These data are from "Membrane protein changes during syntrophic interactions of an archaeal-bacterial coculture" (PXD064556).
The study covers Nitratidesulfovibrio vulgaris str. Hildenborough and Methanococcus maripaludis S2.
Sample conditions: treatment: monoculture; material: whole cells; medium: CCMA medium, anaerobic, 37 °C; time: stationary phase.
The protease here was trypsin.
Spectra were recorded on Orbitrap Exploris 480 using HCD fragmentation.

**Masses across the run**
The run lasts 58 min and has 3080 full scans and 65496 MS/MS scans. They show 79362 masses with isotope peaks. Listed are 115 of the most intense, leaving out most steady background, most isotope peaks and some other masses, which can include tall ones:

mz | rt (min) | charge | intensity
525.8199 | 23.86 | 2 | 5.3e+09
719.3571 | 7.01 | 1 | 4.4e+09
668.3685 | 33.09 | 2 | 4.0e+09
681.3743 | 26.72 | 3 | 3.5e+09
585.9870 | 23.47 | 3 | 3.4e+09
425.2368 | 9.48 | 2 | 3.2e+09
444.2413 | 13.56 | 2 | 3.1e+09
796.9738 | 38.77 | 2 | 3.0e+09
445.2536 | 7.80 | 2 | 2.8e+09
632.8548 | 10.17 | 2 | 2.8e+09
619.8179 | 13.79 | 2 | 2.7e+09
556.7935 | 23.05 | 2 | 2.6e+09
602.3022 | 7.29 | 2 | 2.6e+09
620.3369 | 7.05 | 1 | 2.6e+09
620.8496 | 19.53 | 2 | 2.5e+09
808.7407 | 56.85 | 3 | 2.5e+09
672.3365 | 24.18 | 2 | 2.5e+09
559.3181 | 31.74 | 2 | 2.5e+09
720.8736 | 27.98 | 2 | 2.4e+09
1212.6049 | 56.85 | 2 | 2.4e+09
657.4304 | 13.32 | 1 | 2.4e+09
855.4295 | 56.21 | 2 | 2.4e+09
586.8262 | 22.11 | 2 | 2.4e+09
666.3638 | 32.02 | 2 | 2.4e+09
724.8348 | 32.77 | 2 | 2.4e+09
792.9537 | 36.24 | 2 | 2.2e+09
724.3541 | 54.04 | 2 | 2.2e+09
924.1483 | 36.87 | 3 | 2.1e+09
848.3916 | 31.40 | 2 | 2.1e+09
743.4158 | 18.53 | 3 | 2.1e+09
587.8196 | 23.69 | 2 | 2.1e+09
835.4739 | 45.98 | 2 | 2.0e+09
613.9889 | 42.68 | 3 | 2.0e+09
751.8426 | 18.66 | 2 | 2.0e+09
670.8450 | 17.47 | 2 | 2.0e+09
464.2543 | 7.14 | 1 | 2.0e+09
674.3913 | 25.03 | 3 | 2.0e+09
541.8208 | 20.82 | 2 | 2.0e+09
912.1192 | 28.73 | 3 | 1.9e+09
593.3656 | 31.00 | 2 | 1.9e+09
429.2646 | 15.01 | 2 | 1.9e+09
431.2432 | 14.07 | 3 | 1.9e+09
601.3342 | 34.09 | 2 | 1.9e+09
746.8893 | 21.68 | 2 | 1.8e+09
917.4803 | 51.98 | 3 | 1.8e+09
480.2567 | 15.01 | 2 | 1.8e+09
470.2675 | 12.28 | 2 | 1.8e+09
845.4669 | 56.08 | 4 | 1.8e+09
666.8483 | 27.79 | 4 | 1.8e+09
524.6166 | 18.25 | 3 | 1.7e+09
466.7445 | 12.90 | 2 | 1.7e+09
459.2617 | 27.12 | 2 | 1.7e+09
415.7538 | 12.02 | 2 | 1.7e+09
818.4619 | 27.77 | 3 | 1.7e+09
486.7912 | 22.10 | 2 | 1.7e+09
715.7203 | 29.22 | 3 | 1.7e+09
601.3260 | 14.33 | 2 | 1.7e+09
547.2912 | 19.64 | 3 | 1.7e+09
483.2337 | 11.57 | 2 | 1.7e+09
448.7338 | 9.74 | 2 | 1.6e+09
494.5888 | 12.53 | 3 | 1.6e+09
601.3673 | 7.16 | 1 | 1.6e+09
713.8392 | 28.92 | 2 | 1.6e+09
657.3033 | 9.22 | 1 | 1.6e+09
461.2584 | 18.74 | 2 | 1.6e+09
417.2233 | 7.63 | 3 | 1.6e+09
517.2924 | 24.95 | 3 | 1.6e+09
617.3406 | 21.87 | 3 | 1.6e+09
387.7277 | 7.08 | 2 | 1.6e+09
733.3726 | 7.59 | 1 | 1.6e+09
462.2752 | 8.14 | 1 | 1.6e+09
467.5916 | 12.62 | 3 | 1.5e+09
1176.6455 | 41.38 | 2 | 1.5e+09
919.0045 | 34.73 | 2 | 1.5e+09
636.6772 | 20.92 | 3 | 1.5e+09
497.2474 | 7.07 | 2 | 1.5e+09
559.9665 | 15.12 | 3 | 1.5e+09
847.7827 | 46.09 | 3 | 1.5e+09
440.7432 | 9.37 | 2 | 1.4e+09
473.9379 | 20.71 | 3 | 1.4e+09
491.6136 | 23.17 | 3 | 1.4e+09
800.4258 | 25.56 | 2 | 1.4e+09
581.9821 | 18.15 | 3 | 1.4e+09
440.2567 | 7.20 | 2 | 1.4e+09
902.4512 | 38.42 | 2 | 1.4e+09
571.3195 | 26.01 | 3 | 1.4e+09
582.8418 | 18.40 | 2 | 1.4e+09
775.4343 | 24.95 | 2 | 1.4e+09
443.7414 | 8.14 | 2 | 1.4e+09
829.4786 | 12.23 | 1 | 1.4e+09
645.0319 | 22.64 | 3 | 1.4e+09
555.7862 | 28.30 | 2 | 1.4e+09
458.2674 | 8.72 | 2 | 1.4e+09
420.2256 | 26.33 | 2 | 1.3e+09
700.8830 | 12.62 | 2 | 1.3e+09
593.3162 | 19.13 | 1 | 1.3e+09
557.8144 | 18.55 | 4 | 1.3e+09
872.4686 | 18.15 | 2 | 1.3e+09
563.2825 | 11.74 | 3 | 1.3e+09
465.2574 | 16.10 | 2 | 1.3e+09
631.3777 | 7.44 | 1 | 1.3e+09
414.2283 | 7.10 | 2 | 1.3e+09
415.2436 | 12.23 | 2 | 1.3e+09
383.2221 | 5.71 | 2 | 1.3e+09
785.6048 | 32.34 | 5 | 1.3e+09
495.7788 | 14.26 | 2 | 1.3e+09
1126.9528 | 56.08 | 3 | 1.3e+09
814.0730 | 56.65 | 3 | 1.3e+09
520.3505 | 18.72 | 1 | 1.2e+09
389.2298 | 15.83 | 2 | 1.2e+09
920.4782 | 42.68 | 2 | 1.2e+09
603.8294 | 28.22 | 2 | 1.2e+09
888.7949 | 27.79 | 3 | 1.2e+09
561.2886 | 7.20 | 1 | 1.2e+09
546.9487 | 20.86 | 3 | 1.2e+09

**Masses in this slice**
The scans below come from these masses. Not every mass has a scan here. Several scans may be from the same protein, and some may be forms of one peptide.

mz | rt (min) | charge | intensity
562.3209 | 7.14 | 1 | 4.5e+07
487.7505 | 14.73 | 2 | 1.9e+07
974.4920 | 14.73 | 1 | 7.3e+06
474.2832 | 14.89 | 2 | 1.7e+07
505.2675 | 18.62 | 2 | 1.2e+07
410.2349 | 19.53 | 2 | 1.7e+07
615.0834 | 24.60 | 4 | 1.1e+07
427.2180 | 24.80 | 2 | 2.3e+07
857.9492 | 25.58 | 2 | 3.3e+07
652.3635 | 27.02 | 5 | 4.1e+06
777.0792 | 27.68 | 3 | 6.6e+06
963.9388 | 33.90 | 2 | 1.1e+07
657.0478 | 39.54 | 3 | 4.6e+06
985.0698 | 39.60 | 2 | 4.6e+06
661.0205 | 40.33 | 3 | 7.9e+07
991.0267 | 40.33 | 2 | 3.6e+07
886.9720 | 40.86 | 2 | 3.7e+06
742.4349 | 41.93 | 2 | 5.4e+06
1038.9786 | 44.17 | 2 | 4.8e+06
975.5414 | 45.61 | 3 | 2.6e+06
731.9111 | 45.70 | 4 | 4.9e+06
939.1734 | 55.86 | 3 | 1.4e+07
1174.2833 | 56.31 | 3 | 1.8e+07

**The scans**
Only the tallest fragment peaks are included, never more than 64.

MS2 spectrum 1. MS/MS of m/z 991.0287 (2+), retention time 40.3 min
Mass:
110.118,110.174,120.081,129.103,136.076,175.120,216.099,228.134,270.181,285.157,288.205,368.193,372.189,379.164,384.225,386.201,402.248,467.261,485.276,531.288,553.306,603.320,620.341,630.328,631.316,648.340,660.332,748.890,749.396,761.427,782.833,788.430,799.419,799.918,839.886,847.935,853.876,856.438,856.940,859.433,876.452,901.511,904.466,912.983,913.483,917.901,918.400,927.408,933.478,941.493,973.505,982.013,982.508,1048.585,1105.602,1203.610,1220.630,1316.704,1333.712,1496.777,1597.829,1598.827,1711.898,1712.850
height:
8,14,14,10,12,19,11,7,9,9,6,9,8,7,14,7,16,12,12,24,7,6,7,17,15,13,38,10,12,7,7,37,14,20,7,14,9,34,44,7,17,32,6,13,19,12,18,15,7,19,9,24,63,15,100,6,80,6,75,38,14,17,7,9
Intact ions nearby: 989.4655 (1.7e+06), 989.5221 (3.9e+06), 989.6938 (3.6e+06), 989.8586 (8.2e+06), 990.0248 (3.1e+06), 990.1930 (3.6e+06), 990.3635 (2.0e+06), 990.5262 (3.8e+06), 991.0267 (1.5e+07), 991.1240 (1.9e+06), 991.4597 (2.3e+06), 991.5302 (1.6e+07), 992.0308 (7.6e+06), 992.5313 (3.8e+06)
Putative peptide: VGINTYLDGFLKEENIR
Assignment confidence: 0.99
Protein: RNase L inhibitor (MMP0382, Q6M089)
Labelled peaks:
| m/z | ion |
|---|---|
| 175.120 | y1 |
| 288.205 | y2 |
| 402.248 | y3 |
| 531.288 | y4 |
| 660.332 | y5 |
| 788.430 | y6 |
| 901.511 | y7 |
| 1048.585 | y8 |
| 1105.602 | y9 |
| 553.306 | y9++ |
| 1220.630 | y10 |
| 1333.712 | y11 |
| 1496.777 | y12 |
| 748.890 | y12++ |
| 1597.829 | y13 |
| 799.419 | y13++ |
| 1711.898 | y14 |
| 856.438 | y14++ |
| 912.983 | y15++ |
| 941.493 | y16++ |
| 270.181 | b3 |
| 384.225 | b4 |
| 485.276 | b5 |
| 648.340 | b6 |
| 761.427 | b7 |
| 876.452 | b8 |
| 933.478 | b9 |
| 1203.610 | y10-NH3 |
| 1316.704 | y11-NH3 |
| 847.935 | y14-NH3++ |
| 904.466 | y15-NH3++ |
| 467.261 | b5-H2O |
| 630.328 | b6-H2O |
| 631.316 | b6-NH3 |
| 859.433 | b8-NH3 |
| 129.103 | a2 |
| 620.341 | a6 |
| 982.013 | precursor-H2O++ |
| 982.508 | precursor-NH3++ |
| 216.099 | int NT |
| 228.134 | int IN |
| 285.157 | int GIN |
| 379.164 | int NTY |
| 120.081 | imm F |
| 136.076 | imm Y |
| 749.396 | y12++ iso1 |
| 799.918 | y13++ iso1 |
| 856.940 | y14++ iso1 |
| 913.483 | y15++ iso1 |
| 1598.827 | y13 iso1 |

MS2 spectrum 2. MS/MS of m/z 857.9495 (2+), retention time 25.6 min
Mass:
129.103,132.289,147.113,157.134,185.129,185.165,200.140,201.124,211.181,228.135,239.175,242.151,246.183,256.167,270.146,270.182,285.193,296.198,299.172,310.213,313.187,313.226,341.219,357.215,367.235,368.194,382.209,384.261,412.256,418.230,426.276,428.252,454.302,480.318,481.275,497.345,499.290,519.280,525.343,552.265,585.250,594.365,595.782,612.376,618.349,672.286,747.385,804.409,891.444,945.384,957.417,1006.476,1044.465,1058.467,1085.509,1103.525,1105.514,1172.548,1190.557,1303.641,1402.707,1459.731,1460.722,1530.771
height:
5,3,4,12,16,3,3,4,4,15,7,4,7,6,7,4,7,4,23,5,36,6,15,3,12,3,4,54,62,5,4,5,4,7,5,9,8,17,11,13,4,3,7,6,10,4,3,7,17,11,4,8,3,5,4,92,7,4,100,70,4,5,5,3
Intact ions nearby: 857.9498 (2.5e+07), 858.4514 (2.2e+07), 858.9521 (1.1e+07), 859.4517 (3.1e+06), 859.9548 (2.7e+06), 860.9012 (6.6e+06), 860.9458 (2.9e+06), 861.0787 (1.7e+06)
Putative peptide: ALAGVISPDSGEVTGDVK
Assignment confidence: 0.99
Protein: RNase L inhibitor (MMP0382, Q6M089)
Labelled peaks:
| m/z | ion |
|---|---|
| 147.113 | y1 |
| 246.183 | y2 |
| 418.230 | y4 |
| 519.280 | y5 |
| 618.349 | y6 |
| 747.385 | y7 |
| 804.409 | y8 |
| 891.444 | y9 |
| 1006.476 | y10 |
| 1103.525 | y11 |
| 552.265 | y11++ |
| 1190.557 | y12 |
| 595.782 | y12++ |
| 1303.641 | y13 |
| 1402.707 | y14 |
| 1459.731 | y15 |
| 1530.771 | y16 |
| 185.129 | b2 |
| 256.167 | b3 |
| 313.187 | b4 |
| 412.256 | b5 |
| 525.343 | b6 |
| 612.376 | b7 |
| 129.103 | y1-H2O |
| 1085.509 | y11-H2O |
| 1172.548 | y12-H2O |
| 594.365 | b7-H2O |
| 157.134 | a2 |
| 285.193 | a4 |
| 384.261 | a5 |
| 497.345 | a6 |
| 201.124 | int IS |
| 228.135 | int AGV |
| 242.151 | int LAG |
| 270.182 | int GVI |
| 341.219 | int LAGV |
| 357.215 | int GVIS |
| 585.250 | int PDSGEV |
| 1460.722 | y15 iso1 |

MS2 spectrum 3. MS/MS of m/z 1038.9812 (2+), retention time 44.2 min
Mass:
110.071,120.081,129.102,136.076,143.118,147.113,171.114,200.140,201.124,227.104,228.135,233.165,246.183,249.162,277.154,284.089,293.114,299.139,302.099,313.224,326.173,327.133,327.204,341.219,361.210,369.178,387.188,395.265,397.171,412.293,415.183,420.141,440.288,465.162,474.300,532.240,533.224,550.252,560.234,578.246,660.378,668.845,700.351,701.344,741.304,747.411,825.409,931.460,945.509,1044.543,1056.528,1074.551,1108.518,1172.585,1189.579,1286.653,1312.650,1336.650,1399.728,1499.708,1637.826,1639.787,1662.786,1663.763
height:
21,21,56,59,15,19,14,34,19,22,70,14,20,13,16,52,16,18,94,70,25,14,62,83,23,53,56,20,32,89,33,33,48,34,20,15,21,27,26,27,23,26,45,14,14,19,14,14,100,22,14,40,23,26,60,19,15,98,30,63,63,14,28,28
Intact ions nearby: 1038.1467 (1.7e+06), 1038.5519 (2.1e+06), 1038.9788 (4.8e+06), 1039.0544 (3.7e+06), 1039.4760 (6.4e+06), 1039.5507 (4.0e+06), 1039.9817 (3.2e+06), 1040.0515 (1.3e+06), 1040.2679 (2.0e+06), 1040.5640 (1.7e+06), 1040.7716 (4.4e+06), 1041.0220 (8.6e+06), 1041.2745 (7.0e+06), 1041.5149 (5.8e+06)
Putative peptide: EGDIYYFDEPTSWLDVK
Assignment confidence: 0.99
Protein: RNase L inhibitor (MMP0382, Q6M089)
Labelled peaks:
| m/z | ion |
|---|---|
| 147.113 | y1 |
| 246.183 | y2 |
| 361.210 | y3 |
| 474.300 | y4 |
| 660.378 | y5 |
| 747.411 | y6 |
| 945.509 | y8 |
| 1074.551 | y9 |
| 1189.579 | y10 |
| 1336.650 | y11 |
| 1499.708 | y12 |
| 1662.786 | y13 |
| 302.099 | b3 |
| 415.183 | b4 |
| 578.246 | b5 |
| 741.304 | b6 |
| 129.102 | y1-H2O |
| 1056.528 | y9-H2O |
| 284.089 | b3-H2O |
| 397.171 | b4-H2O |
| 560.234 | b5-H2O |
| 387.188 | a4 |
| 550.252 | a5 |
| 120.081 | imm F |
| 136.076 | imm Y |

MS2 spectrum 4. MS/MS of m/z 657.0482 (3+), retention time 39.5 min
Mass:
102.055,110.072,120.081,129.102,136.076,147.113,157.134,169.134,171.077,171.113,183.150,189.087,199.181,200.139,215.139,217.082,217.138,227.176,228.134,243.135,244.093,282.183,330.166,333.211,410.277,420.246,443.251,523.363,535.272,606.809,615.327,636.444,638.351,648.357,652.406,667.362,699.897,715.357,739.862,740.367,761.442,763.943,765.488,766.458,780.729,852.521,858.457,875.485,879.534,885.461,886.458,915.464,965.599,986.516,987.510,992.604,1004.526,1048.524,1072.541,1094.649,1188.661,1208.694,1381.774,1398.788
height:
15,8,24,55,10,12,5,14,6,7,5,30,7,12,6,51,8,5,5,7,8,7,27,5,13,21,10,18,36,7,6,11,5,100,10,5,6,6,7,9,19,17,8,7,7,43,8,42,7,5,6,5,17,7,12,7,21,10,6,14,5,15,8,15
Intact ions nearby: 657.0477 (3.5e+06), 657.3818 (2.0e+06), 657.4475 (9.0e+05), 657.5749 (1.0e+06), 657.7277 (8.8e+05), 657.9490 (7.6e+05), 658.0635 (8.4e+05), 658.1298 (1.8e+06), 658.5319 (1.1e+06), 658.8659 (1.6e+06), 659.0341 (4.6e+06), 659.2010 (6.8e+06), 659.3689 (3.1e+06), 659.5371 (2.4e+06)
Putative peptide: SEIIKPLALENILDSSVK
Assignment confidence: 0.99
Protein: RNase L inhibitor (MMP0382, Q6M089)
Labelled peaks:
| m/z | ion |
|---|---|
| 147.113 | y1 |
| 333.211 | y3 |
| 420.246 | y4 |
| 535.272 | y5 |
| 648.357 | y6 |
| 761.442 | y7 |
| 875.485 | y8 |
| 1004.526 | y9 |
| 1398.788 | y13 |
| 699.897 | y13++ |
| 763.943 | y14++ |
| 217.082 | b2 |
| 330.166 | b3 |
| 443.251 | b4 |
| 852.521 | b8 |
| 965.599 | b9 |
| 1094.649 | b10 |
| 1208.694 | b11 |
| 129.102 | y1-H2O |
| 858.457 | y8-NH3 |
| 986.516 | y9-H2O |
| 987.510 | y9-NH3 |
| 189.087 | a2 |
| 199.181 | int II-CO |
| 200.139 | int NI-CO |
| 215.139 | int EI-CO |
| 227.176 | int II |
| 228.134 | int NI |
| 243.135 | int EI |
| 244.093 | int EN |
| 282.183 | int PLA |
| 410.277 | int KPLA |
| 638.351 | int PLALEN |
| 102.055 | imm E |

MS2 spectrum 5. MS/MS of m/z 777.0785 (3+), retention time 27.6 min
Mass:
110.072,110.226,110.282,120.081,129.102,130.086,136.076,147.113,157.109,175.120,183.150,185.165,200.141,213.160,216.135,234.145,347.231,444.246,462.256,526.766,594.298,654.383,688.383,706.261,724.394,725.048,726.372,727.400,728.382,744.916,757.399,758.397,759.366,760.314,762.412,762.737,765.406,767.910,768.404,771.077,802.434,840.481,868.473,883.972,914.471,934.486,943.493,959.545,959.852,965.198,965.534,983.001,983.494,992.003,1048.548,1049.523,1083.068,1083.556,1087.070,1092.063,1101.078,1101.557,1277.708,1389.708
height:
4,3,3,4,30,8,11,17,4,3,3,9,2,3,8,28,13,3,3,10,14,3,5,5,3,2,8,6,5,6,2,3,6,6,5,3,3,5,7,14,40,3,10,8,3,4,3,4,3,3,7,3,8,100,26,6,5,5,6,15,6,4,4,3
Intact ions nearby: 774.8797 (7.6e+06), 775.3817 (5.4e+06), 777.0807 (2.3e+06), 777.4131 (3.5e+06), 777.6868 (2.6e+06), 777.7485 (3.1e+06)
Putative peptide: RPPQDSTNRPLLLDYTDISK
Assignment confidence: 0.99
Protein: RNase L inhibitor (MMP0382, Q6M089)
Labelled peaks:
| m/z | ion |
|---|---|
| 147.113 | y1 |
| 234.145 | y2 |
| 347.231 | y3 |
| 462.256 | y4 |
| 726.372 | y6 |
| 1277.708 | y11 |
| 868.473 | y15++ |
| 1087.070 | y19++ |
| 725.048 | y19+++ |
| 594.298 | b5 |
| 526.766 | b9++ |
| 688.383 | b12++ |
| 744.916 | b13++ |
| 802.434 | b14++ |
| 883.972 | b15++ |
| 934.486 | b16++ |
| 992.003 | b17++ |
| 1048.548 | b18++ |
| 1092.063 | b19++ |
| 129.102 | y1-H2O |
| 130.086 | y1-NH3 |
| 216.135 | y2-H2O |
| 444.246 | y4-H2O |
| 983.001 | b17-H2O++ |
| 983.494 | b17-NH3++ |
| 1083.068 | b19-H2O++ |
| 1083.556 | b19-NH3++ |
| 771.077 | precursor-H2O+++ |
| 136.076 | imm Y |

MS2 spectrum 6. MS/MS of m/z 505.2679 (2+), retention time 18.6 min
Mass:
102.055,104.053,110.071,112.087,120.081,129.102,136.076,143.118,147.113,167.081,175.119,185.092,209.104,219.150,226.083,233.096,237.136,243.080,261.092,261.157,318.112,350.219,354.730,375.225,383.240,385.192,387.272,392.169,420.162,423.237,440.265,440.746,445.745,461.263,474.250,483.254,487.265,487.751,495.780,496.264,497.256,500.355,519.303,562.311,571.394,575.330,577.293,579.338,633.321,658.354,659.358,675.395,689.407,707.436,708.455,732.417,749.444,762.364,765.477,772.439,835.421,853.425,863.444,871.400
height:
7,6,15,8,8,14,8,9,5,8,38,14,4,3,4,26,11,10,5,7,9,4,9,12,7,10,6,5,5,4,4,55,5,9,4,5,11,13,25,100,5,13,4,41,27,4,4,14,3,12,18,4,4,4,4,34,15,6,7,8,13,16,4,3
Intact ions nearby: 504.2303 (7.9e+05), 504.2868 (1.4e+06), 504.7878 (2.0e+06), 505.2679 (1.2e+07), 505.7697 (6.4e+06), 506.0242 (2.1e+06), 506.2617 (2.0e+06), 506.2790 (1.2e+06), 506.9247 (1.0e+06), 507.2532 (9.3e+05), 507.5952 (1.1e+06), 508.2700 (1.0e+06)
Putative peptide: EMGITFRR
Assignment confidence: 0.98
Protein: RNase L inhibitor (MMP0382, Q6M089)
Labelled peaks:
| m/z | ion |
|---|---|
| 175.119 | y1 |
| 579.338 | y4 |
| 749.444 | y6 |
| 375.225 | y6++ |
| 440.746 | y7++ |
| 261.092 | b2 |
| 318.112 | b3 |
| 835.421 | b7 |
| 461.263 | y3-NH3 |
| 562.311 | y4-NH3 |
| 675.395 | y5-NH3 |
| 732.417 | y6-NH3 |
| 243.080 | b2-H2O |
| 102.055 | a1 |
| 233.096 | a2 |
| 496.264 | precursor-H2O++ |
| 104.053 | imm M |
| 112.087 | imm R-NH3 |
| 120.081 | imm F |

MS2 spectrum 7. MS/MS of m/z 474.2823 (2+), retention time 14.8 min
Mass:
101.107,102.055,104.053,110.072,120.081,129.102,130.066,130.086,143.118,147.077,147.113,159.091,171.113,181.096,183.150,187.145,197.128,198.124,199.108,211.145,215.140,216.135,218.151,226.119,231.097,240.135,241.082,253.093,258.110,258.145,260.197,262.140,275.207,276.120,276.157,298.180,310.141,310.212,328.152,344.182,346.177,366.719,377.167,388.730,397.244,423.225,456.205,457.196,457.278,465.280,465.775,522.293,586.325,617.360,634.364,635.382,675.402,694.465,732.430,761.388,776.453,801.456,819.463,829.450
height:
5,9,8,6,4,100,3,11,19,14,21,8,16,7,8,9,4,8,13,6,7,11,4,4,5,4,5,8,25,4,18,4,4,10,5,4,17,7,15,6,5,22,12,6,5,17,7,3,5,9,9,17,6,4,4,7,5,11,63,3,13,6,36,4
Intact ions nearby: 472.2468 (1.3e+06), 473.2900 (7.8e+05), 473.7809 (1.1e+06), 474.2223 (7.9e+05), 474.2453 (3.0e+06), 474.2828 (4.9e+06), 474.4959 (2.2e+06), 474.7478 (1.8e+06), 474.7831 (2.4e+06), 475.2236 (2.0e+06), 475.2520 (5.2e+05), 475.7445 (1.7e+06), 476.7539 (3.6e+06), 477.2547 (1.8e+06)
Putative peptide: KSPIVFEK
Assignment confidence: 0.99
Protein: RNase L inhibitor (MMP0382, Q6M089)
Labelled peaks:
| m/z | ion |
|---|---|
| 147.113 | y1 |
| 276.157 | y2 |
| 423.225 | y3 |
| 522.293 | y4 |
| 635.382 | y5 |
| 732.430 | y6 |
| 366.719 | y6++ |
| 819.463 | y7 |
| 216.135 | b2 |
| 801.456 | b7 |
| 129.102 | y1-H2O |
| 130.086 | y1-NH3 |
| 258.145 | y2-H2O |
| 198.124 | b2-H2O |
| 199.108 | b2-NH3 |
| 101.107 | a1 |
| 465.280 | precursor-H2O++ |
| 465.775 | precursor-NH3++ |
| 310.212 | int PIV |
| 397.244 | int SPIV |
| 457.278 | int PIVF |
| 586.325 | int PIVFE |
| 102.055 | imm E |
| 120.081 | imm F |

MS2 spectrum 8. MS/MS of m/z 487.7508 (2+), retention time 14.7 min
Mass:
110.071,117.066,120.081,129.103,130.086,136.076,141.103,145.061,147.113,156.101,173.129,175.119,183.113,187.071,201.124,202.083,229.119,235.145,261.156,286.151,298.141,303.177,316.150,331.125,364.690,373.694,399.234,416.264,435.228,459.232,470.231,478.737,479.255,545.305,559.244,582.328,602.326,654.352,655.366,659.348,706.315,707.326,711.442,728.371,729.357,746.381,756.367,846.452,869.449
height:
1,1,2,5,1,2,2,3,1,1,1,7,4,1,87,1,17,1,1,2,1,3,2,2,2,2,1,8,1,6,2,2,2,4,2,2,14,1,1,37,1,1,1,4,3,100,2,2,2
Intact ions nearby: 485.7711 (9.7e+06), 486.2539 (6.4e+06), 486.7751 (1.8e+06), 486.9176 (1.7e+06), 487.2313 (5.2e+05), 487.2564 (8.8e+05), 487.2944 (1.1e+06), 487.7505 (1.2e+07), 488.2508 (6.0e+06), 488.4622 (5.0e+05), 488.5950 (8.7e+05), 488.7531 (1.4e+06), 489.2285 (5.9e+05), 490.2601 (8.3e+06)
Putative peptide: DLSGGELQR
Assignment confidence: 0.99
Protein: RNase L inhibitor (MMP0382, Q6M089)
Labelled peaks:
| m/z | ion |
|---|---|
| 175.119 | y1 |
| 303.177 | y2 |
| 416.264 | y3 |
| 545.305 | y4 |
| 602.326 | y5 |
| 659.348 | y6 |
| 746.381 | y7 |
| 373.694 | y7++ |
| 229.119 | b2 |
| 316.150 | b3 |
| 286.151 | y2-NH3 |
| 399.234 | y3-NH3 |
| 728.371 | y7-H2O |
| 729.357 | y7-NH3 |
| 364.690 | y7-H2O++ |
| 298.141 | b3-H2O |
| 201.124 | a2 |
| 117.066 | int SG-CO |
| 145.061 | int SG |
| 187.071 | int GE |
| 202.083 | int SGG |
| 331.125 | int SGGE |

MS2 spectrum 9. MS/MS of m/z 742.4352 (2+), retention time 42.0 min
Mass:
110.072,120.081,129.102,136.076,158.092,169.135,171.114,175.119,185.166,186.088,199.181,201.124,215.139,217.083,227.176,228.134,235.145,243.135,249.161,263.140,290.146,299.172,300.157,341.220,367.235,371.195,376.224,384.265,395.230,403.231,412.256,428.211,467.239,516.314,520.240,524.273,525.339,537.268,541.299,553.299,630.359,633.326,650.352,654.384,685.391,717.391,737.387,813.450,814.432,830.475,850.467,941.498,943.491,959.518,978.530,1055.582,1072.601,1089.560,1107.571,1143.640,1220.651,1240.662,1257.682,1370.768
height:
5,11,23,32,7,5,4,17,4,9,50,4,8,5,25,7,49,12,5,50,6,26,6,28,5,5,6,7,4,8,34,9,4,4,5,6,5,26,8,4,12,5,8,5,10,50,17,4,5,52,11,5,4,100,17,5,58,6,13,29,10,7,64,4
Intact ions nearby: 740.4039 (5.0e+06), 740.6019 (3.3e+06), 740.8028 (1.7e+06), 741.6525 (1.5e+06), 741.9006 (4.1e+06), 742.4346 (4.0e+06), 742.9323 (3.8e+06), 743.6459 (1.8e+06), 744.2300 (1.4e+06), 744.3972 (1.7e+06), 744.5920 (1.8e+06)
Putative peptide: IINALEISNILDR
Assignment confidence: 0.45
Runners-up: IINALELSNLLDR, 0.45
The sequence fits with Ile and with Leu.
Protein: RNase L inhibitor (MMP0382, Q6M089)
Labelled peaks, assuming the first:
| m/z | ion |
|---|---|
| 175.119 | y1 |
| 290.146 | y2 |
| 403.231 | y3 |
| 516.314 | y4 |
| 630.359 | y5 |
| 717.391 | y6 |
| 830.475 | y7 |
| 959.518 | y8 |
| 1072.601 | y9 |
| 1143.640 | y10 |
| 1257.682 | y11 |
| 1370.768 | y12 |
| 227.176 | b2 |
| 341.220 | b3 |
| 412.256 | b4 |
| 525.339 | b5 |
| 654.384 | b6 |
| 158.092 | y1-NH3 |
| 813.450 | y7-NH3 |
| 1055.582 | y9-NH3 |
| 1240.662 | y11-NH3 |
| 395.230 | b4-NH3 |
| 199.181 | a2 |
| 186.088 | int NA |
| 201.124 | int IS |
| 215.139 | int LE-CO |
| 228.134 | int IN |
| 243.135 | int LE |
| 299.172 | int INA |
| 428.211 | int NALE |
Probably co-isolated: YVIEGALSIKDQF (2+, m/z 741.90): b2 263.140, b3 376.224, y4 537.268, b6 633.326, y5 650.352, y6 737.387, y7 850.467, y9 978.530, y10 1107.571, y11 1220.651

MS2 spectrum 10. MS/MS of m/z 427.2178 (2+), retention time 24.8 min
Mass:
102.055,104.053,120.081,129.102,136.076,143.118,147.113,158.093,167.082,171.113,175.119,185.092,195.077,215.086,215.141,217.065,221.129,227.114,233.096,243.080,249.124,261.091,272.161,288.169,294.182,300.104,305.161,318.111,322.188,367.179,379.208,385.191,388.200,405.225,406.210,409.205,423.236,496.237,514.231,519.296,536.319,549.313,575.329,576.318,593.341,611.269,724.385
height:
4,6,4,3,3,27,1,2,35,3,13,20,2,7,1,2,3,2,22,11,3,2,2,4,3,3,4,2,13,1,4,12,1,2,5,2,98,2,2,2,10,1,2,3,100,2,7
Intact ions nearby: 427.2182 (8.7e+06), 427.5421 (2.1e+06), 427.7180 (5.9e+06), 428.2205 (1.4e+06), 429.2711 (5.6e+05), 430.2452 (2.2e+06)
Relative to scan 6, this peptide measures about 156.10 Da lighter. The peaks in common include that scan's b2, b3 and y1. Moved by the same mass: that scan's y4 to 423.236 (y3 here), y6 to 593.341 (y5 here).
Putative peptide: EMGITFR
Assignment confidence: 0.99
Protein: RNase L inhibitor (MMP0382, Q6M089)
Labelled peaks:
| m/z | ion |
|---|---|
| 175.119 | y1 |
| 322.188 | y2 |
| 423.236 | y3 |
| 536.319 | y4 |
| 593.341 | y5 |
| 724.385 | y6 |
| 261.091 | b2 |
| 318.111 | b3 |
| 158.093 | y1-NH3 |
| 305.161 | y2-NH3 |
| 405.225 | y3-H2O |
| 406.210 | y3-NH3 |
| 519.296 | y4-NH3 |
| 575.329 | y5-H2O |
| 576.318 | y5-NH3 |
| 288.169 | y5-H2O++ |
| 243.080 | b2-H2O |
| 300.104 | b3-H2O |
| 514.231 | b5-H2O |
| 102.055 | a1 |
| 233.096 | a2 |
| 143.118 | int GI-CO |
| 171.113 | int GI |
| 215.141 | int IT |
| 221.129 | int TF-CO |
| 249.124 | int TF |
| 272.161 | int GIT |
| 104.053 | imm M |
| 120.081 | imm F |

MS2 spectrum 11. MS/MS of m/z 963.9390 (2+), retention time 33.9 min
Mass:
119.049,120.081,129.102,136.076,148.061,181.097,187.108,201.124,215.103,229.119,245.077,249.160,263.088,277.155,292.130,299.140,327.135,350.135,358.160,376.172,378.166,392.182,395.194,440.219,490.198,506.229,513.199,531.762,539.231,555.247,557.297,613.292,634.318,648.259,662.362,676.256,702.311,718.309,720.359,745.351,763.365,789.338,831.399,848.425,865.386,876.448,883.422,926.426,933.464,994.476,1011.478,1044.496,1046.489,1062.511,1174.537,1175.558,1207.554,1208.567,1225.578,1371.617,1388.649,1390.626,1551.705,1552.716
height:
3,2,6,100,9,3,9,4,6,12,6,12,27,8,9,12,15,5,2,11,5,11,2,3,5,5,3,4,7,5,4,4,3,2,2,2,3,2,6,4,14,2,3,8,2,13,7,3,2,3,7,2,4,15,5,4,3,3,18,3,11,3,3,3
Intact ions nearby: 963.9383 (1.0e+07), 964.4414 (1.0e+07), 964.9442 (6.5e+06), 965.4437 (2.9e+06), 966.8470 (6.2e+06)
Putative peptide: DVYQKEIGEYYYLDE
Assignment confidence: 0.99
Protein: RNase L inhibitor (MMP0382, Q6M089)
Labelled peaks:
| m/z | ion |
|---|---|
| 148.061 | y1 |
| 263.088 | y2 |
| 376.172 | y3 |
| 539.231 | y4 |
| 215.103 | b2 |
| 378.166 | b3 |
| 506.229 | b4 |
| 634.318 | b5 |
| 763.365 | b6 |
| 876.448 | b7 |
| 933.464 | b8 |
| 1062.511 | b9 |
| 531.762 | b9++ |
| 1225.578 | b10 |
| 613.292 | b10++ |
| 1388.649 | b11 |
| 1551.705 | b12 |
| 245.077 | y2-H2O |
| 358.160 | y3-H2O |
| 745.351 | b6-H2O |
| 1044.496 | b9-H2O |
| 1207.554 | b10-H2O |
| 1371.617 | b11-NH3 |
| 187.108 | a2 |
| 201.124 | int LD-CO |
| 229.119 | int LD |
| 249.160 | int YL-CO |
| 277.155 | int YL |
| 292.130 | int YQ |
| 299.140 | int YY-CO |
| 327.135 | int YY |
| 350.135 | int GEY |
| 392.182 | int YLD |
| 440.219 | int YYL |
| 490.198 | int YYY |
| 513.199 | int GEYY |
| 555.247 | int YYLD |
| 136.076 | imm Y |
| 1208.567 | b10-H2O iso1 |
| 1552.716 | b12 iso1 |

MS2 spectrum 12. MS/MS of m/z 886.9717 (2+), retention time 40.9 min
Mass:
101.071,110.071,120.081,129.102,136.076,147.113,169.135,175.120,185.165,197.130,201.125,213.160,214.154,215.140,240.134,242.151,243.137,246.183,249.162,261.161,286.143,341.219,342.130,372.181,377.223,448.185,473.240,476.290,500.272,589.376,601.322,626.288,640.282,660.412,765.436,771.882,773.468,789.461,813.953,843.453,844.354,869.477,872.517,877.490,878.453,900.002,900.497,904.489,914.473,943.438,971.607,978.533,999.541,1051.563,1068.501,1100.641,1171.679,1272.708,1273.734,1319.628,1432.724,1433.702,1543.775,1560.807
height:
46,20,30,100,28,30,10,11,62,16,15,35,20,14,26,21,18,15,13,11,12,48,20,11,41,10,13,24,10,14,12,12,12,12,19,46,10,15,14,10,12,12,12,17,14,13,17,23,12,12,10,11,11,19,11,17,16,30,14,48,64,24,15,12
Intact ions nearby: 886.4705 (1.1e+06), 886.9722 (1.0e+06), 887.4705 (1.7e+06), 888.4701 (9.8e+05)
Putative peptide: unknown

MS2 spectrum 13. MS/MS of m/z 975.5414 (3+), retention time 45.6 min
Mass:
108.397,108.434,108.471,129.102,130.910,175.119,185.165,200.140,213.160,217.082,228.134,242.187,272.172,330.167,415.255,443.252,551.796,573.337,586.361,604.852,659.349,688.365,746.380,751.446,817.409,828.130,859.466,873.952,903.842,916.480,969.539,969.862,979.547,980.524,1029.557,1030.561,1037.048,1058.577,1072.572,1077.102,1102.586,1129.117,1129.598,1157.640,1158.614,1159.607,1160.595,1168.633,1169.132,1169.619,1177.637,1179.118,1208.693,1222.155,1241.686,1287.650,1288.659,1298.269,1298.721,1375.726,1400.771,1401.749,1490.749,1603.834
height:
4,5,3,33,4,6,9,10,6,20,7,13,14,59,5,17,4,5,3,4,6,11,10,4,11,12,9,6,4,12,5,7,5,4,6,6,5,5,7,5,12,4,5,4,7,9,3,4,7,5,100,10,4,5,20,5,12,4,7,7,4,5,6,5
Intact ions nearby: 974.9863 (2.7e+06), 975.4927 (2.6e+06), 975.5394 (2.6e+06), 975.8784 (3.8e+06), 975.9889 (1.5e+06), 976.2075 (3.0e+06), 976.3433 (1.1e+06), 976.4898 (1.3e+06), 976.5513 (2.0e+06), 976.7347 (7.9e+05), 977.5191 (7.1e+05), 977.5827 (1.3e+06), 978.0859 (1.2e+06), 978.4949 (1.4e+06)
Against scan 4, this peptide measures about 955.48 Da heavier. Recurring here: that scan's b2, b3, b4 and b11. Moved by the same mass, divided by the ion's charge: scan 4's y1 to 1102.586 (y10 here), y4 to 1375.726 (y13 here), y5 to 1490.749 (y14 here), y6 to 1603.834 (y15 here), y13++ to 1177.637 (y22++ here).
Putative peptide: SEIIKPLALENILDSSVKDLSGGELQR
Assignment confidence: 0.99
Protein: RNase L inhibitor (MMP0382, Q6M089)
Labelled peaks:
| m/z | ion |
|---|---|
| 175.119 | y1 |
| 659.349 | y6 |
| 746.380 | y7 |
| 859.466 | y8 |
| 1102.586 | y10 |
| 551.796 | y10++ |
| 1375.726 | y13 |
| 688.365 | y13++ |
| 1490.749 | y14 |
| 1603.834 | y15 |
| 1037.048 | y19++ |
| 1072.572 | y20++ |
| 1129.117 | y21++ |
| 1177.637 | y22++ |
| 1241.686 | y23++ |
| 217.082 | b2 |
| 330.167 | b3 |
| 443.252 | b4 |
| 1208.693 | b11 |
| 604.852 | b11++ |
| 1168.633 | y22-H2O++ |
| 1169.132 | y22-NH3++ |
| 415.255 | a4 |
| 969.539 | precursor-H2O+++ |
| 969.862 | precursor-NH3+++ |
| 242.187 | int IK |
Probably co-isolated: NISSM[Oxidation]LEEIVEDTTVPR (2+, m/z 974.98): b2 228.134, y2 272.172, y5 573.337, y7 817.409, y8 916.480, y9 1029.557, y11 1287.650

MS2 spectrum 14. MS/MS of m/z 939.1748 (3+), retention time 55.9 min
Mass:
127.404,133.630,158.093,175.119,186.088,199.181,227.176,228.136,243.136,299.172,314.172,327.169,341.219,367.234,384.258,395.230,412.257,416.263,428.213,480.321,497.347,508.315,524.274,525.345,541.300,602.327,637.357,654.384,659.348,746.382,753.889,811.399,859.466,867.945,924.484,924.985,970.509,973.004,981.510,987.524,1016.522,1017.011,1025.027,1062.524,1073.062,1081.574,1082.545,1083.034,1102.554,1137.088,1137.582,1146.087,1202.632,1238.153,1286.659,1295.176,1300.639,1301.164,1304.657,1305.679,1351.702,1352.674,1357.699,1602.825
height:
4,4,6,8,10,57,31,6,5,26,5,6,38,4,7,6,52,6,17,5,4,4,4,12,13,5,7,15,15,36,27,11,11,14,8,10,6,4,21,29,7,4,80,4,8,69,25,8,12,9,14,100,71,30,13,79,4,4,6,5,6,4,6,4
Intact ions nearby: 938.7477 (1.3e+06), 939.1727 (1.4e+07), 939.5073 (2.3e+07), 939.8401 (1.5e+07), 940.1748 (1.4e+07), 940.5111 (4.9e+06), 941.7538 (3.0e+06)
Putative peptide: IINALEISNILDRTFDQLSGGELQR
Assignment confidence: 0.50
Runners-up: IINALELSNLLDRTFDQLSGGELQR, 0.50
The sequence fits with Ile and with Leu.
Protein: RNase L inhibitor (MMP0382, Q6M089)
Labelled peaks, assuming the first:
| m/z | ion |
|---|---|
| 175.119 | y1 |
| 416.263 | y3 |
| 602.327 | y5 |
| 659.348 | y6 |
| 746.382 | y7 |
| 859.466 | y8 |
| 987.524 | y9 |
| 1102.554 | y10 |
| 753.889 | y13++ |
| 811.399 | y14++ |
| 867.945 | y15++ |
| 924.484 | y16++ |
| 981.510 | y17++ |
| 1025.027 | y18++ |
| 1081.574 | y19++ |
| 1146.087 | y20++ |
| 1202.632 | y21++ |
| 1238.153 | y22++ |
| 1295.176 | y23++ |
| 1351.702 | y24++ |
| 227.176 | b2 |
| 341.219 | b3 |
| 412.257 | b4 |
| 525.345 | b5 |
| 654.384 | b6 |
| 158.093 | y1-NH3 |
| 973.004 | y17-NH3++ |
| 1073.062 | y19-NH3++ |
| 1137.088 | y20-H2O++ |
| 1137.582 | y20-NH3++ |
| 1286.659 | y23-NH3++ |
| 395.230 | b4-NH3 |
| 508.315 | b5-NH3 |
| 637.357 | b6-NH3 |
| 199.181 | a2 |
| 497.347 | a5 |
| 186.088 | int NA |
| 228.136 | int IN |
| 243.136 | int LE |
| 299.172 | int INA |
| 314.172 | int ALE |
| 428.213 | int NALE |
| 924.985 | y16++ iso1 |

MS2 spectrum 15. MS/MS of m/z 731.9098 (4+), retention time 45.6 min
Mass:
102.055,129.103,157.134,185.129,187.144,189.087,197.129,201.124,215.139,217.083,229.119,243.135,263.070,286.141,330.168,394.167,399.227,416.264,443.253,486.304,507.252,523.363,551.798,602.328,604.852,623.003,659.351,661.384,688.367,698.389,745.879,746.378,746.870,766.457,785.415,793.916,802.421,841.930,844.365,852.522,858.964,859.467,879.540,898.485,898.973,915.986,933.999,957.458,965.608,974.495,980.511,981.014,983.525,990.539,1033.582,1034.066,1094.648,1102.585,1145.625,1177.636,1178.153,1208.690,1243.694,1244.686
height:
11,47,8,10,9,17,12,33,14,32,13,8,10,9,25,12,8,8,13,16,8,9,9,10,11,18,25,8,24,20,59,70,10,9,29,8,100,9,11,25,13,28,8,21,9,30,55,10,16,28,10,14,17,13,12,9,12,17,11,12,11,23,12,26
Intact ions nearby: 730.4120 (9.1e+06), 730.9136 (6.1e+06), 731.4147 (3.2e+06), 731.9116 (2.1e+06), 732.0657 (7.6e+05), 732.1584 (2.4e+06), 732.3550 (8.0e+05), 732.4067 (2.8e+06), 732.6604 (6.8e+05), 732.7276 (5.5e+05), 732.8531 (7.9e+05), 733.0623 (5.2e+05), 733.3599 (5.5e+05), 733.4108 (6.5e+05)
The same neutral mass as scan 13, at another charge and at about the same time. The peaks in common include scan 13's b11++, y6, y7, y8, y10, y10++, y13++ and y22++.
Putative peptide: SEIIKPLALENILDSSVKDLSGGELQR
Assignment confidence: 0.99
Protein: RNase L inhibitor (MMP0382, Q6M089)
Labelled peaks:
| m/z | ion |
|---|---|
| 416.264 | y3 |
| 602.328 | y5 |
| 659.351 | y6 |
| 746.378 | y7 |
| 859.467 | y8 |
| 974.495 | y9 |
| 1102.585 | y10 |
| 551.798 | y10++ |
| 688.367 | y13++ |
| 745.879 | y14++ |
| 802.421 | y15++ |
| 858.964 | y16++ |
| 915.986 | y17++ |
| 980.511 | y18++ |
| 1177.636 | y22++ |
| 217.083 | b2 |
| 330.168 | b3 |
| 443.253 | b4 |
| 852.522 | b8 |
| 965.608 | b9 |
| 1094.648 | b10 |
| 1208.690 | b11 |
| 604.852 | b11++ |
| 661.384 | b12++ |
| 1033.582 | b19++ |
| 957.458 | y9-NH3 |
| 793.916 | y15-NH3++ |
| 189.087 | a2 |
| 157.134 | int LA-CO |
| 185.129 | int LA |
| 201.124 | int LS |
| 215.139 | int EI-CO |
| 243.135 | int EI |
| 102.055 | imm E |
| 981.014 | y18++ iso1 |
Probably co-isolated: DIGLIIHMSAGTSISPDPNKK (3+, m/z 732.06): b2 229.119, b3 286.141, b4 399.227, y4 486.304, y6 698.389, y7 785.415

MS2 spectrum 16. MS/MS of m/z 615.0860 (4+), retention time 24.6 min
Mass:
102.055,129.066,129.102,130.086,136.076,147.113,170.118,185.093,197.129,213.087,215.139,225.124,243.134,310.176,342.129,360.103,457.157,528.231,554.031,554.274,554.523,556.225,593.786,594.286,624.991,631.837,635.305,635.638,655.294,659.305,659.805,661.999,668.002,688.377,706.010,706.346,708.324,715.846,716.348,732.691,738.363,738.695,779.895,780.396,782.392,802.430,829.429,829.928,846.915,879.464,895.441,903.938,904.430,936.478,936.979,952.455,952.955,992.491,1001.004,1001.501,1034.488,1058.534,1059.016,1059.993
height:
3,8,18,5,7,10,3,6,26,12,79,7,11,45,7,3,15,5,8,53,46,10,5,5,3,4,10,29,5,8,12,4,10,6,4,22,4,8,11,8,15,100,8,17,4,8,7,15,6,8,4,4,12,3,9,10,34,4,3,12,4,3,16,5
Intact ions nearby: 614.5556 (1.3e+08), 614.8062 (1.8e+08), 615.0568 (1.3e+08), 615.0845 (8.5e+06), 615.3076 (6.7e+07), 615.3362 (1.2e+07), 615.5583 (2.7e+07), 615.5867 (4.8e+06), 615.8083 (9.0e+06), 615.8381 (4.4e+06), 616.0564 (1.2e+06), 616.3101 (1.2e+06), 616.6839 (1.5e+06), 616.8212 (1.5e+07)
Against scan 5, this peptide measures about 128.10 Da heavier. Recurring here: scan 5's b12++, b14++ and y1.
Putative peptide: RPPQDSTNRPLLLDYTDISKK
Assignment confidence: 0.90
Protein: RNase L inhibitor (MMP0382, Q6M089)
Labelled peaks:
| m/z | ion |
|---|---|
| 147.113 | y1 |
| 782.392 | b7 |
| 631.837 | b11++ |
| 688.377 | b12++ |
| 802.430 | b14++ |
| 129.102 | y1-H2O |
| 130.086 | y1-NH3 |
| 952.455 | y8-NH3 |
| 136.076 | imm Y |

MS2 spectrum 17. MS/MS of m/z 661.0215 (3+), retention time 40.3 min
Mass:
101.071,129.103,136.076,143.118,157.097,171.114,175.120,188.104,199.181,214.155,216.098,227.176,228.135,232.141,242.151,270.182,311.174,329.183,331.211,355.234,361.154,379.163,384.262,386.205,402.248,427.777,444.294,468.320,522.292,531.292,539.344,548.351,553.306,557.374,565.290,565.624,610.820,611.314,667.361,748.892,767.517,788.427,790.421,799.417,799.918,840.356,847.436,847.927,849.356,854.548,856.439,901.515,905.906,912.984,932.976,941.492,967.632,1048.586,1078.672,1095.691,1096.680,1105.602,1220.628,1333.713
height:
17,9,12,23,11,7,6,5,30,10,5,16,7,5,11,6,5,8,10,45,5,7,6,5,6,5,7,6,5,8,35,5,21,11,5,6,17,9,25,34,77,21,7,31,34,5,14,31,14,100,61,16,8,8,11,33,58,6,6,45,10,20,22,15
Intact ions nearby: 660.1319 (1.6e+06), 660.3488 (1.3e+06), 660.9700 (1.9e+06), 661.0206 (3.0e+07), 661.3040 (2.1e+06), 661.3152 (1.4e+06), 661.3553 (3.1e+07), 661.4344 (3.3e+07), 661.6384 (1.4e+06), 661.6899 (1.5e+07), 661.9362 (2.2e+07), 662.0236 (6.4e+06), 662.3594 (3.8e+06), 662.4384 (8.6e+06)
Same neutral mass as scan 1, in a different charge state and at about the same time. Recurring here: that scan's y9++, y10, y11, y12++, y13++, y14++, y15++ and y16++.
Putative peptide: VGINTYLDGFLKEENIR
Assignment confidence: 0.99
Protein: RNase L inhibitor (MMP0382, Q6M089)
Labelled peaks:
| m/z | ion |
|---|---|
| 175.120 | y1 |
| 402.248 | y3 |
| 531.292 | y4 |
| 788.427 | y6 |
| 901.515 | y7 |
| 1048.586 | y8 |
| 1105.602 | y9 |
| 553.306 | y9++ |
| 1220.628 | y10 |
| 610.820 | y10++ |
| 1333.713 | y11 |
| 667.361 | y11++ |
| 748.892 | y12++ |
| 799.417 | y13++ |
| 856.439 | y14++ |
| 912.984 | y15++ |
| 941.492 | y16++ |
| 157.097 | b2 |
| 270.182 | b3 |
| 847.436 | b15++ |
| 386.205 | y6-NH3++ |
| 847.927 | y14-NH3++ |
| 932.976 | y16-NH3++ |
| 129.103 | a2 |
| 143.118 | int GI-CO |
| 171.114 | int GI |
| 188.104 | int NT-CO |
| 216.098 | int NT |
| 228.135 | int IN |
| 311.174 | int INT-H2O |
| 329.183 | int INT |
| 361.154 | int NTY-H2O |
| 379.163 | int NTY |
| 136.076 | imm Y |
| 799.918 | y13++ iso1 |
Probably co-isolated: LIQISPILIVGR (2+, m/z 661.44): b2 227.176, y2 232.141, y3 331.211, b3 355.234, y4 444.294, b4 468.320, y7 767.517, y8 854.548, y9 967.632, y10 1095.691

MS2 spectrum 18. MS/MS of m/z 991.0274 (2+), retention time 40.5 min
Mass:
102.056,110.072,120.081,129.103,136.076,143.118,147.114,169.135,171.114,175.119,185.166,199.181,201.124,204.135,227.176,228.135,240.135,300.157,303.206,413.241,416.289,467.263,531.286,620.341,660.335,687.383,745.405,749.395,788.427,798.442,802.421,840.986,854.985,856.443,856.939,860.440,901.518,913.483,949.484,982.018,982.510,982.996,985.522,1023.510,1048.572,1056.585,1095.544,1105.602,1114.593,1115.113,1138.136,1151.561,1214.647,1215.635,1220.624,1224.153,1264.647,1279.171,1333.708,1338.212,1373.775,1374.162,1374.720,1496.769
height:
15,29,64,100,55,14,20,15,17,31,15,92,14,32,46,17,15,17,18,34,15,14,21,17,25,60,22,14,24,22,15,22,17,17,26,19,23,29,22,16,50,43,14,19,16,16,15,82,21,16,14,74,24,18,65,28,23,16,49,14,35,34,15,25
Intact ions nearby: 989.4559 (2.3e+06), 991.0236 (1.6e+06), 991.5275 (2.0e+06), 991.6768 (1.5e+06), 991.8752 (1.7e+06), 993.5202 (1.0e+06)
Same neutral mass as scan 17, at another charge and at about the same time. Recurring here: scan 17's y4, y6, y7, y8, y9, y10, y11 and y14++.
Putative peptide: VGINTYLDGFLKEENIR
Assignment confidence: 0.99
Protein: RNase L inhibitor (MMP0382, Q6M089)
Labelled peaks:
| m/z | ion |
|---|---|
| 175.119 | y1 |
| 531.286 | y4 |
| 660.335 | y5 |
| 788.427 | y6 |
| 901.518 | y7 |
| 1048.572 | y8 |
| 1105.602 | y9 |
| 1220.624 | y10 |
| 1333.708 | y11 |
| 1496.769 | y12 |
| 856.443 | y14++ |
| 467.263 | b5-H2O |
| 129.103 | a2 |
| 982.018 | precursor-H2O++ |
| 982.510 | precursor-NH3++ |
| 102.056 | imm E |
| 120.081 | imm F |
| 136.076 | imm Y |
| 856.939 | y14++ iso1 |
Probably co-isolated: IIADLGDEKRQIVSGLIGAYDAEELVGK (3+, m/z 991.54): y1 147.114, y2 204.135, b2 227.176, y3 303.206, b4 413.241, y4 416.289, y7 745.405, y8 860.440, y11 1151.561, y12 1264.647

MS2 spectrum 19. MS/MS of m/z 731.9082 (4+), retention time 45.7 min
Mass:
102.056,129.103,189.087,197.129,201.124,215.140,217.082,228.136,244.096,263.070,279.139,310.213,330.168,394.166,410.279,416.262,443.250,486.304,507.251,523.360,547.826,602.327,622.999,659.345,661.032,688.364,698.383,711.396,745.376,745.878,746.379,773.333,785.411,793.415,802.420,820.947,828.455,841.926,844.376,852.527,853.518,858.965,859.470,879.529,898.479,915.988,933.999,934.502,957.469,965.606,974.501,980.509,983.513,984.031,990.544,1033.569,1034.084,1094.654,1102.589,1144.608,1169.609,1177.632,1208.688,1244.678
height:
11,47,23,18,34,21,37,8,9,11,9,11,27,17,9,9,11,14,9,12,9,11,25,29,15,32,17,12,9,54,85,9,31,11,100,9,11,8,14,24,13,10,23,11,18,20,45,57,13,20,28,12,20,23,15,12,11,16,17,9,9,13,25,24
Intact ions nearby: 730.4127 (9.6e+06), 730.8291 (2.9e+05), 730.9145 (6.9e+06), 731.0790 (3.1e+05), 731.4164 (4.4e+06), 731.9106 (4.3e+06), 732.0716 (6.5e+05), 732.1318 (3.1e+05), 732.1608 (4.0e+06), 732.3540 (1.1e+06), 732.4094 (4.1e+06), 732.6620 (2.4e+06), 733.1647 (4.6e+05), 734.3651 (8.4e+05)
Same neutral mass as scan 13, at another charge and at about the same time. Shared peaks include scan 13's b4, b11, y6, y7, y8, y10, y13++ and y22++.
Putative peptide: SEIIKPLALENILDSSVKDLSGGELQR
Assignment confidence: 0.99
Protein: RNase L inhibitor (MMP0382, Q6M089)
Labelled peaks:
| m/z | ion |
|---|---|
| 416.262 | y3 |
| 602.327 | y5 |
| 659.345 | y6 |
| 746.379 | y7 |
| 859.470 | y8 |
| 974.501 | y9 |
| 1102.589 | y10 |
| 688.364 | y13++ |
| 745.878 | y14++ |
| 802.420 | y15++ |
| 858.965 | y16++ |
| 915.988 | y17++ |
| 980.509 | y18++ |
| 1177.632 | y22++ |
| 217.082 | b2 |
| 330.168 | b3 |
| 443.250 | b4 |
| 852.527 | b8 |
| 965.606 | b9 |
| 1094.654 | b10 |
| 547.826 | b10++ |
| 1208.688 | b11 |
| 1033.569 | b19++ |
| 957.469 | y9-NH3 |
| 793.415 | y15-H2O++ |
| 189.087 | a2 |
| 201.124 | int LS |
| 228.136 | int NI |
| 244.096 | int EN |
| 410.279 | int KPLA |
| 102.056 | imm E |
Probably co-isolated: AATEEAAEALIDM[Oxidation]L (2+, m/z 732.35): y2 279.139, y3 394.166, y4 507.251, b8 773.333, b9 844.376

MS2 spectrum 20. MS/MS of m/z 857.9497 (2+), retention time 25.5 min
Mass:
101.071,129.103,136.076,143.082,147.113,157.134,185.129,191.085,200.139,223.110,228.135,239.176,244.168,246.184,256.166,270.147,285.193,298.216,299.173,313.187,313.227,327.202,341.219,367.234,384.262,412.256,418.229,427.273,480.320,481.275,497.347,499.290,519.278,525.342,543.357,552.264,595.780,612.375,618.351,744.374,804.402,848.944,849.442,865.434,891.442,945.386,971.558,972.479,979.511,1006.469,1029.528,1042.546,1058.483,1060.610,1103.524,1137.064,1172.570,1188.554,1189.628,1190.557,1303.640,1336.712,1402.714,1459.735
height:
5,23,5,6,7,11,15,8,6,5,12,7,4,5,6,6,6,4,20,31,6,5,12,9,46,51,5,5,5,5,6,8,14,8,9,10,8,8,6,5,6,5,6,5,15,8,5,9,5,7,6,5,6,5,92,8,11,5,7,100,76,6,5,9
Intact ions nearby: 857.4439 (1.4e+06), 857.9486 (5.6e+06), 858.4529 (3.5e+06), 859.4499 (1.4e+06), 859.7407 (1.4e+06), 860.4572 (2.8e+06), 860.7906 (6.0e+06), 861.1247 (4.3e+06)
The same precursor as scan 2 and at about the same time. Recurring here: that scan's y10, y11, y11++, y12, y12++, y13, y14 and y15.
Putative peptide: ALAGVISPDSGEVTGDVK
Assignment confidence: 0.99
Protein: RNase L inhibitor (MMP0382, Q6M089)
Labelled peaks:
| m/z | ion |
|---|---|
| 147.113 | y1 |
| 246.184 | y2 |
| 418.229 | y4 |
| 519.278 | y5 |
| 618.351 | y6 |
| 804.402 | y8 |
| 891.442 | y9 |
| 1006.469 | y10 |
| 1103.524 | y11 |
| 552.264 | y11++ |
| 1190.557 | y12 |
| 595.780 | y12++ |
| 1303.640 | y13 |
| 1402.714 | y14 |
| 1459.735 | y15 |
| 185.129 | b2 |
| 256.166 | b3 |
| 313.187 | b4 |
| 412.256 | b5 |
| 525.342 | b6 |
| 612.375 | b7 |
| 129.103 | y1-H2O |
| 157.134 | a2 |
| 285.193 | a4 |
| 384.262 | a5 |
| 497.347 | a6 |
| 848.944 | precursor-H2O++ |
| 849.442 | precursor-NH3++ |
| 228.135 | int AGV |
| 341.219 | int LAGV |

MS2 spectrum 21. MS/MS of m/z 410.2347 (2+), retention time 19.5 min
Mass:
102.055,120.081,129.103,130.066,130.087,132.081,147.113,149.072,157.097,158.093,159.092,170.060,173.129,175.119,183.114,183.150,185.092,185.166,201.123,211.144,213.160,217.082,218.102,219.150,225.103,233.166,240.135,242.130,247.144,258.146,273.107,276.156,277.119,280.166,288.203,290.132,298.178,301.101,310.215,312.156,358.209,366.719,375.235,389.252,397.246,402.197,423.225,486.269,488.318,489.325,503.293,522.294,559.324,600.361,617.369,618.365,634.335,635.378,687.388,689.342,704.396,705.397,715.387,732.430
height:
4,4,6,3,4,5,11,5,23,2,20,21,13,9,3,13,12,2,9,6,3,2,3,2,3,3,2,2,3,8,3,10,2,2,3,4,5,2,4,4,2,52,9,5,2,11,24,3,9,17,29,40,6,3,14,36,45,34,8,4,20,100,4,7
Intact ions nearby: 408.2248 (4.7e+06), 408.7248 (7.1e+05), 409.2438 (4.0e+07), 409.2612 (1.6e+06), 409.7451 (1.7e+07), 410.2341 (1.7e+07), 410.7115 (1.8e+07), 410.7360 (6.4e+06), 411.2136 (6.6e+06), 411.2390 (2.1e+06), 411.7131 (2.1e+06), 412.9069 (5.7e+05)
Relative to scan 7, this peptide measures about 128.10 Da lighter. Shared peaks include scan 7's y1, y2, y3, y4, y5, y6 and y6++.
Putative peptide: SPIVFEK
Assignment confidence: 0.99
Protein: RNase L inhibitor (MMP0382, Q6M089)
Labelled peaks:
| m/z | ion |
|---|---|
| 147.113 | y1 |
| 276.156 | y2 |
| 423.225 | y3 |
| 522.294 | y4 |
| 635.378 | y5 |
| 732.430 | y6 |
| 366.719 | y6++ |
| 185.092 | b2 |
| 298.178 | b3 |
| 397.246 | b4 |
| 129.103 | y1-H2O |
| 130.087 | y1-NH3 |
| 258.146 | y2-H2O |
| 617.369 | y5-H2O |
| 358.209 | y6-NH3++ |
| 280.166 | b3-H2O |
| 157.097 | a2 |
| 310.215 | int PIV |
| 102.055 | imm E |
| 120.081 | imm F |

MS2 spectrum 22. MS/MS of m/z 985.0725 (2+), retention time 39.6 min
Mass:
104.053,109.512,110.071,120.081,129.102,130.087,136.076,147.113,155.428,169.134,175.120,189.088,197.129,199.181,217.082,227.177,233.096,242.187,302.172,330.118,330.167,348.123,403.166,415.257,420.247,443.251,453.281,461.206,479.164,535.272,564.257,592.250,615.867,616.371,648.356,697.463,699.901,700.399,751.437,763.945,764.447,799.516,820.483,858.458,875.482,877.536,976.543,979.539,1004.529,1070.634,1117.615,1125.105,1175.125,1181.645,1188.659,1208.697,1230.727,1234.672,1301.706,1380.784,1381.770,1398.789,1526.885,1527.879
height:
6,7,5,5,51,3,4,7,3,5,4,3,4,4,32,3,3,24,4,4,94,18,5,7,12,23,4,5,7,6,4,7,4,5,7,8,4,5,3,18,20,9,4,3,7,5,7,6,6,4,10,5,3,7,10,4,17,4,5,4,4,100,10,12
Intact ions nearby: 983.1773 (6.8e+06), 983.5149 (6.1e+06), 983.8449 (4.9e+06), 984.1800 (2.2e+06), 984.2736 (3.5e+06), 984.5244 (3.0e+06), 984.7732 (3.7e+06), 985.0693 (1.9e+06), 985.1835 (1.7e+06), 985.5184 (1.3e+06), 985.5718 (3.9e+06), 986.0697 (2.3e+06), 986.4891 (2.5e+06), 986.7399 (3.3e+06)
The same neutral mass as scan 4, at another charge and at about the same time. Recurring here: scan 4's y4, y5, y6, y8, y9, y13, y13++ and y14++.
Putative peptide: SEIIKPLALENILDSSVK
Assignment confidence: 0.99
Protein: RNase L inhibitor (MMP0382, Q6M089)
Labelled peaks:
| m/z | ion |
|---|---|
| 147.113 | y1 |
| 420.247 | y4 |
| 535.272 | y5 |
| 648.356 | y6 |
| 875.482 | y8 |
| 1004.529 | y9 |
| 1117.615 | y10 |
| 1188.659 | y11 |
| 1398.789 | y13 |
| 699.901 | y13++ |
| 1526.885 | y14 |
| 763.945 | y14++ |
| 820.483 | y15++ |
| 217.082 | b2 |
| 330.167 | b3 |
| 443.251 | b4 |
| 1208.697 | b11 |
| 129.102 | y1-H2O |
| 130.087 | y1-NH3 |
| 858.458 | y8-NH3 |
| 1380.784 | y13-H2O |
| 1381.770 | y13-NH3 |
| 189.088 | a2 |
| 302.172 | a3 |
| 415.257 | a4 |
| 976.543 | precursor-NH3++ |
| 199.181 | int II-CO |
| 227.177 | int II |
| 242.187 | int IK |
| 700.399 | y13++ iso1 |
| 764.447 | y14++ iso1 |
| 1527.879 | y14 iso1 |

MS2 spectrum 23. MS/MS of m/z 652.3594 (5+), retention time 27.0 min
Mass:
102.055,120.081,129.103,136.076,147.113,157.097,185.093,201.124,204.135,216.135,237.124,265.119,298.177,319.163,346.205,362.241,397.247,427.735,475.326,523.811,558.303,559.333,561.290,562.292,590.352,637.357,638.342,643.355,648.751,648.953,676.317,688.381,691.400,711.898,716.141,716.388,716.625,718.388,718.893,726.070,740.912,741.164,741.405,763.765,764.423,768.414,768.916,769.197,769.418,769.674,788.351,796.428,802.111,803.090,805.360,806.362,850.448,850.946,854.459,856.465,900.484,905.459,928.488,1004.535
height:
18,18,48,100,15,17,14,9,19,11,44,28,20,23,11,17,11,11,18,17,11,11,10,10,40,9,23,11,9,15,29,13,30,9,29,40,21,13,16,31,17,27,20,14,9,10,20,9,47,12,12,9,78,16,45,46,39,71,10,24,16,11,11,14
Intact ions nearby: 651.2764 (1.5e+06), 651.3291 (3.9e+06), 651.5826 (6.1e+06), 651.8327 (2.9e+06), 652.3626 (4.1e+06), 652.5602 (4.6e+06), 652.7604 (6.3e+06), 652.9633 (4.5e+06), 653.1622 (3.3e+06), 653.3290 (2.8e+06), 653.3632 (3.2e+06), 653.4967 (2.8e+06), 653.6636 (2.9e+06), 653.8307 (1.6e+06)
Compared with scan 21, this peptide measures about 2438.31 Da heavier. Shared peaks include that scan's b2, b3, b4 and y1.
Putative peptide: SPIVFEKRPPQDSTNRPLLLDYTDISKK
Assignment confidence: 0.90
Protein: RNase L inhibitor (MMP0382, Q6M089)
Labelled peaks:
| m/z | ion |
|---|---|
| 147.113 | y1 |
| 362.241 | y3 |
| 475.326 | y4 |
| 590.352 | y5 |
| 691.400 | y6 |
| 346.205 | y6++ |
| 854.459 | y7 |
| 427.735 | y7++ |
| 185.093 | b2 |
| 298.177 | b3 |
| 397.247 | b4 |
| 741.405 | b13++ |
| 688.381 | b18+++ |
| 726.070 | b19+++ |
| 763.765 | b20+++ |
| 802.111 | b21+++ |
| 856.465 | b22+++ |
| 928.488 | b24+++ |
| 129.103 | y1-H2O |
| 157.097 | a2 |
| 648.751 | precursor-H2O^5 |
| 648.953 | precursor-NH3^5 |
| 102.055 | imm E |
| 120.081 | imm F |
| 136.076 | imm Y |
Probably co-isolated: TYVGKKPEKLEFDYVEDEIDGK (4+, m/z 651.33): y2 204.135, b2 265.119, y3 319.163, y5 561.290, y6 676.317, y7 805.360

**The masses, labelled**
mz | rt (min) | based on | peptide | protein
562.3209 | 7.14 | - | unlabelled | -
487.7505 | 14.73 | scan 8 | DLSGGELQR | RNase L inhibitor (Q6M089)
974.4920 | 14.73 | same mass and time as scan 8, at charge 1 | DLSGGELQR | RNase L inhibitor (Q6M089)
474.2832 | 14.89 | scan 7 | KSPIVFEK | RNase L inhibitor (Q6M089)
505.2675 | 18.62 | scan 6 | EMGITFRR | RNase L inhibitor (Q6M089)
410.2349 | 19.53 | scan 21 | SPIVFEK | RNase L inhibitor (Q6M089)
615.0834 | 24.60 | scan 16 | RPPQDSTNRPLLLDYTDISKK | RNase L inhibitor (Q6M089)
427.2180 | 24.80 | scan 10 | EMGITFR | RNase L inhibitor (Q6M089)
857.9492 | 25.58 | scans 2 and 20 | ALAGVISPDSGEVTGDVK | RNase L inhibitor (Q6M089)
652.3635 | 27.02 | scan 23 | SPIVFEKRPPQDSTNRPLLLDYTDISKK | RNase L inhibitor (Q6M089)
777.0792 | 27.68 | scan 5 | RPPQDSTNRPLLLDYTDISK | RNase L inhibitor (Q6M089)
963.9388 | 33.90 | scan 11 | DVYQKEIGEYYYLDE | RNase L inhibitor (Q6M089)
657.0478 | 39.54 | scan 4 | SEIIKPLALENILDSSVK | RNase L inhibitor (Q6M089)
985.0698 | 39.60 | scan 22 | SEIIKPLALENILDSSVK | RNase L inhibitor (Q6M089)
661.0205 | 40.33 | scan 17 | VGINTYLDGFLKEENIR | RNase L inhibitor (Q6M089)
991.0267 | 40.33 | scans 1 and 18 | VGINTYLDGFLKEENIR | RNase L inhibitor (Q6M089)
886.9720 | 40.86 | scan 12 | unlabelled | -
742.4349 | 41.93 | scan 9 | IINALEISNILDR (I or L uncertain) | RNase L inhibitor (Q6M089)
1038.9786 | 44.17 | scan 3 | EGDIYYFDEPTSWLDVK | RNase L inhibitor (Q6M089)
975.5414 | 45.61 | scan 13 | SEIIKPLALENILDSSVKDLSGGELQR | RNase L inhibitor (Q6M089)
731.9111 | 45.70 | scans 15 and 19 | SEIIKPLALENILDSSVKDLSGGELQR | RNase L inhibitor (Q6M089)
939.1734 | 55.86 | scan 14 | IINALEISNILDRTFDQLSGGELQR (I or L uncertain) | RNase L inhibitor (Q6M089)
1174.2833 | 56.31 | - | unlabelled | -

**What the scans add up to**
- Scans 1, 2, 3, 4, 5, 6, 7, 8, 9, 10, 11, 13, 14, 15, 16, 17, 18, 19, 20, 21, 22 and 23: 16 peptides of RNase L inhibitor (MMP0382, Q6M089). These scans cover residues 196-220, 230-246, 302-318, 321-349, 384-401, 434-460, 552-559 and 576-590 of its 590 residues.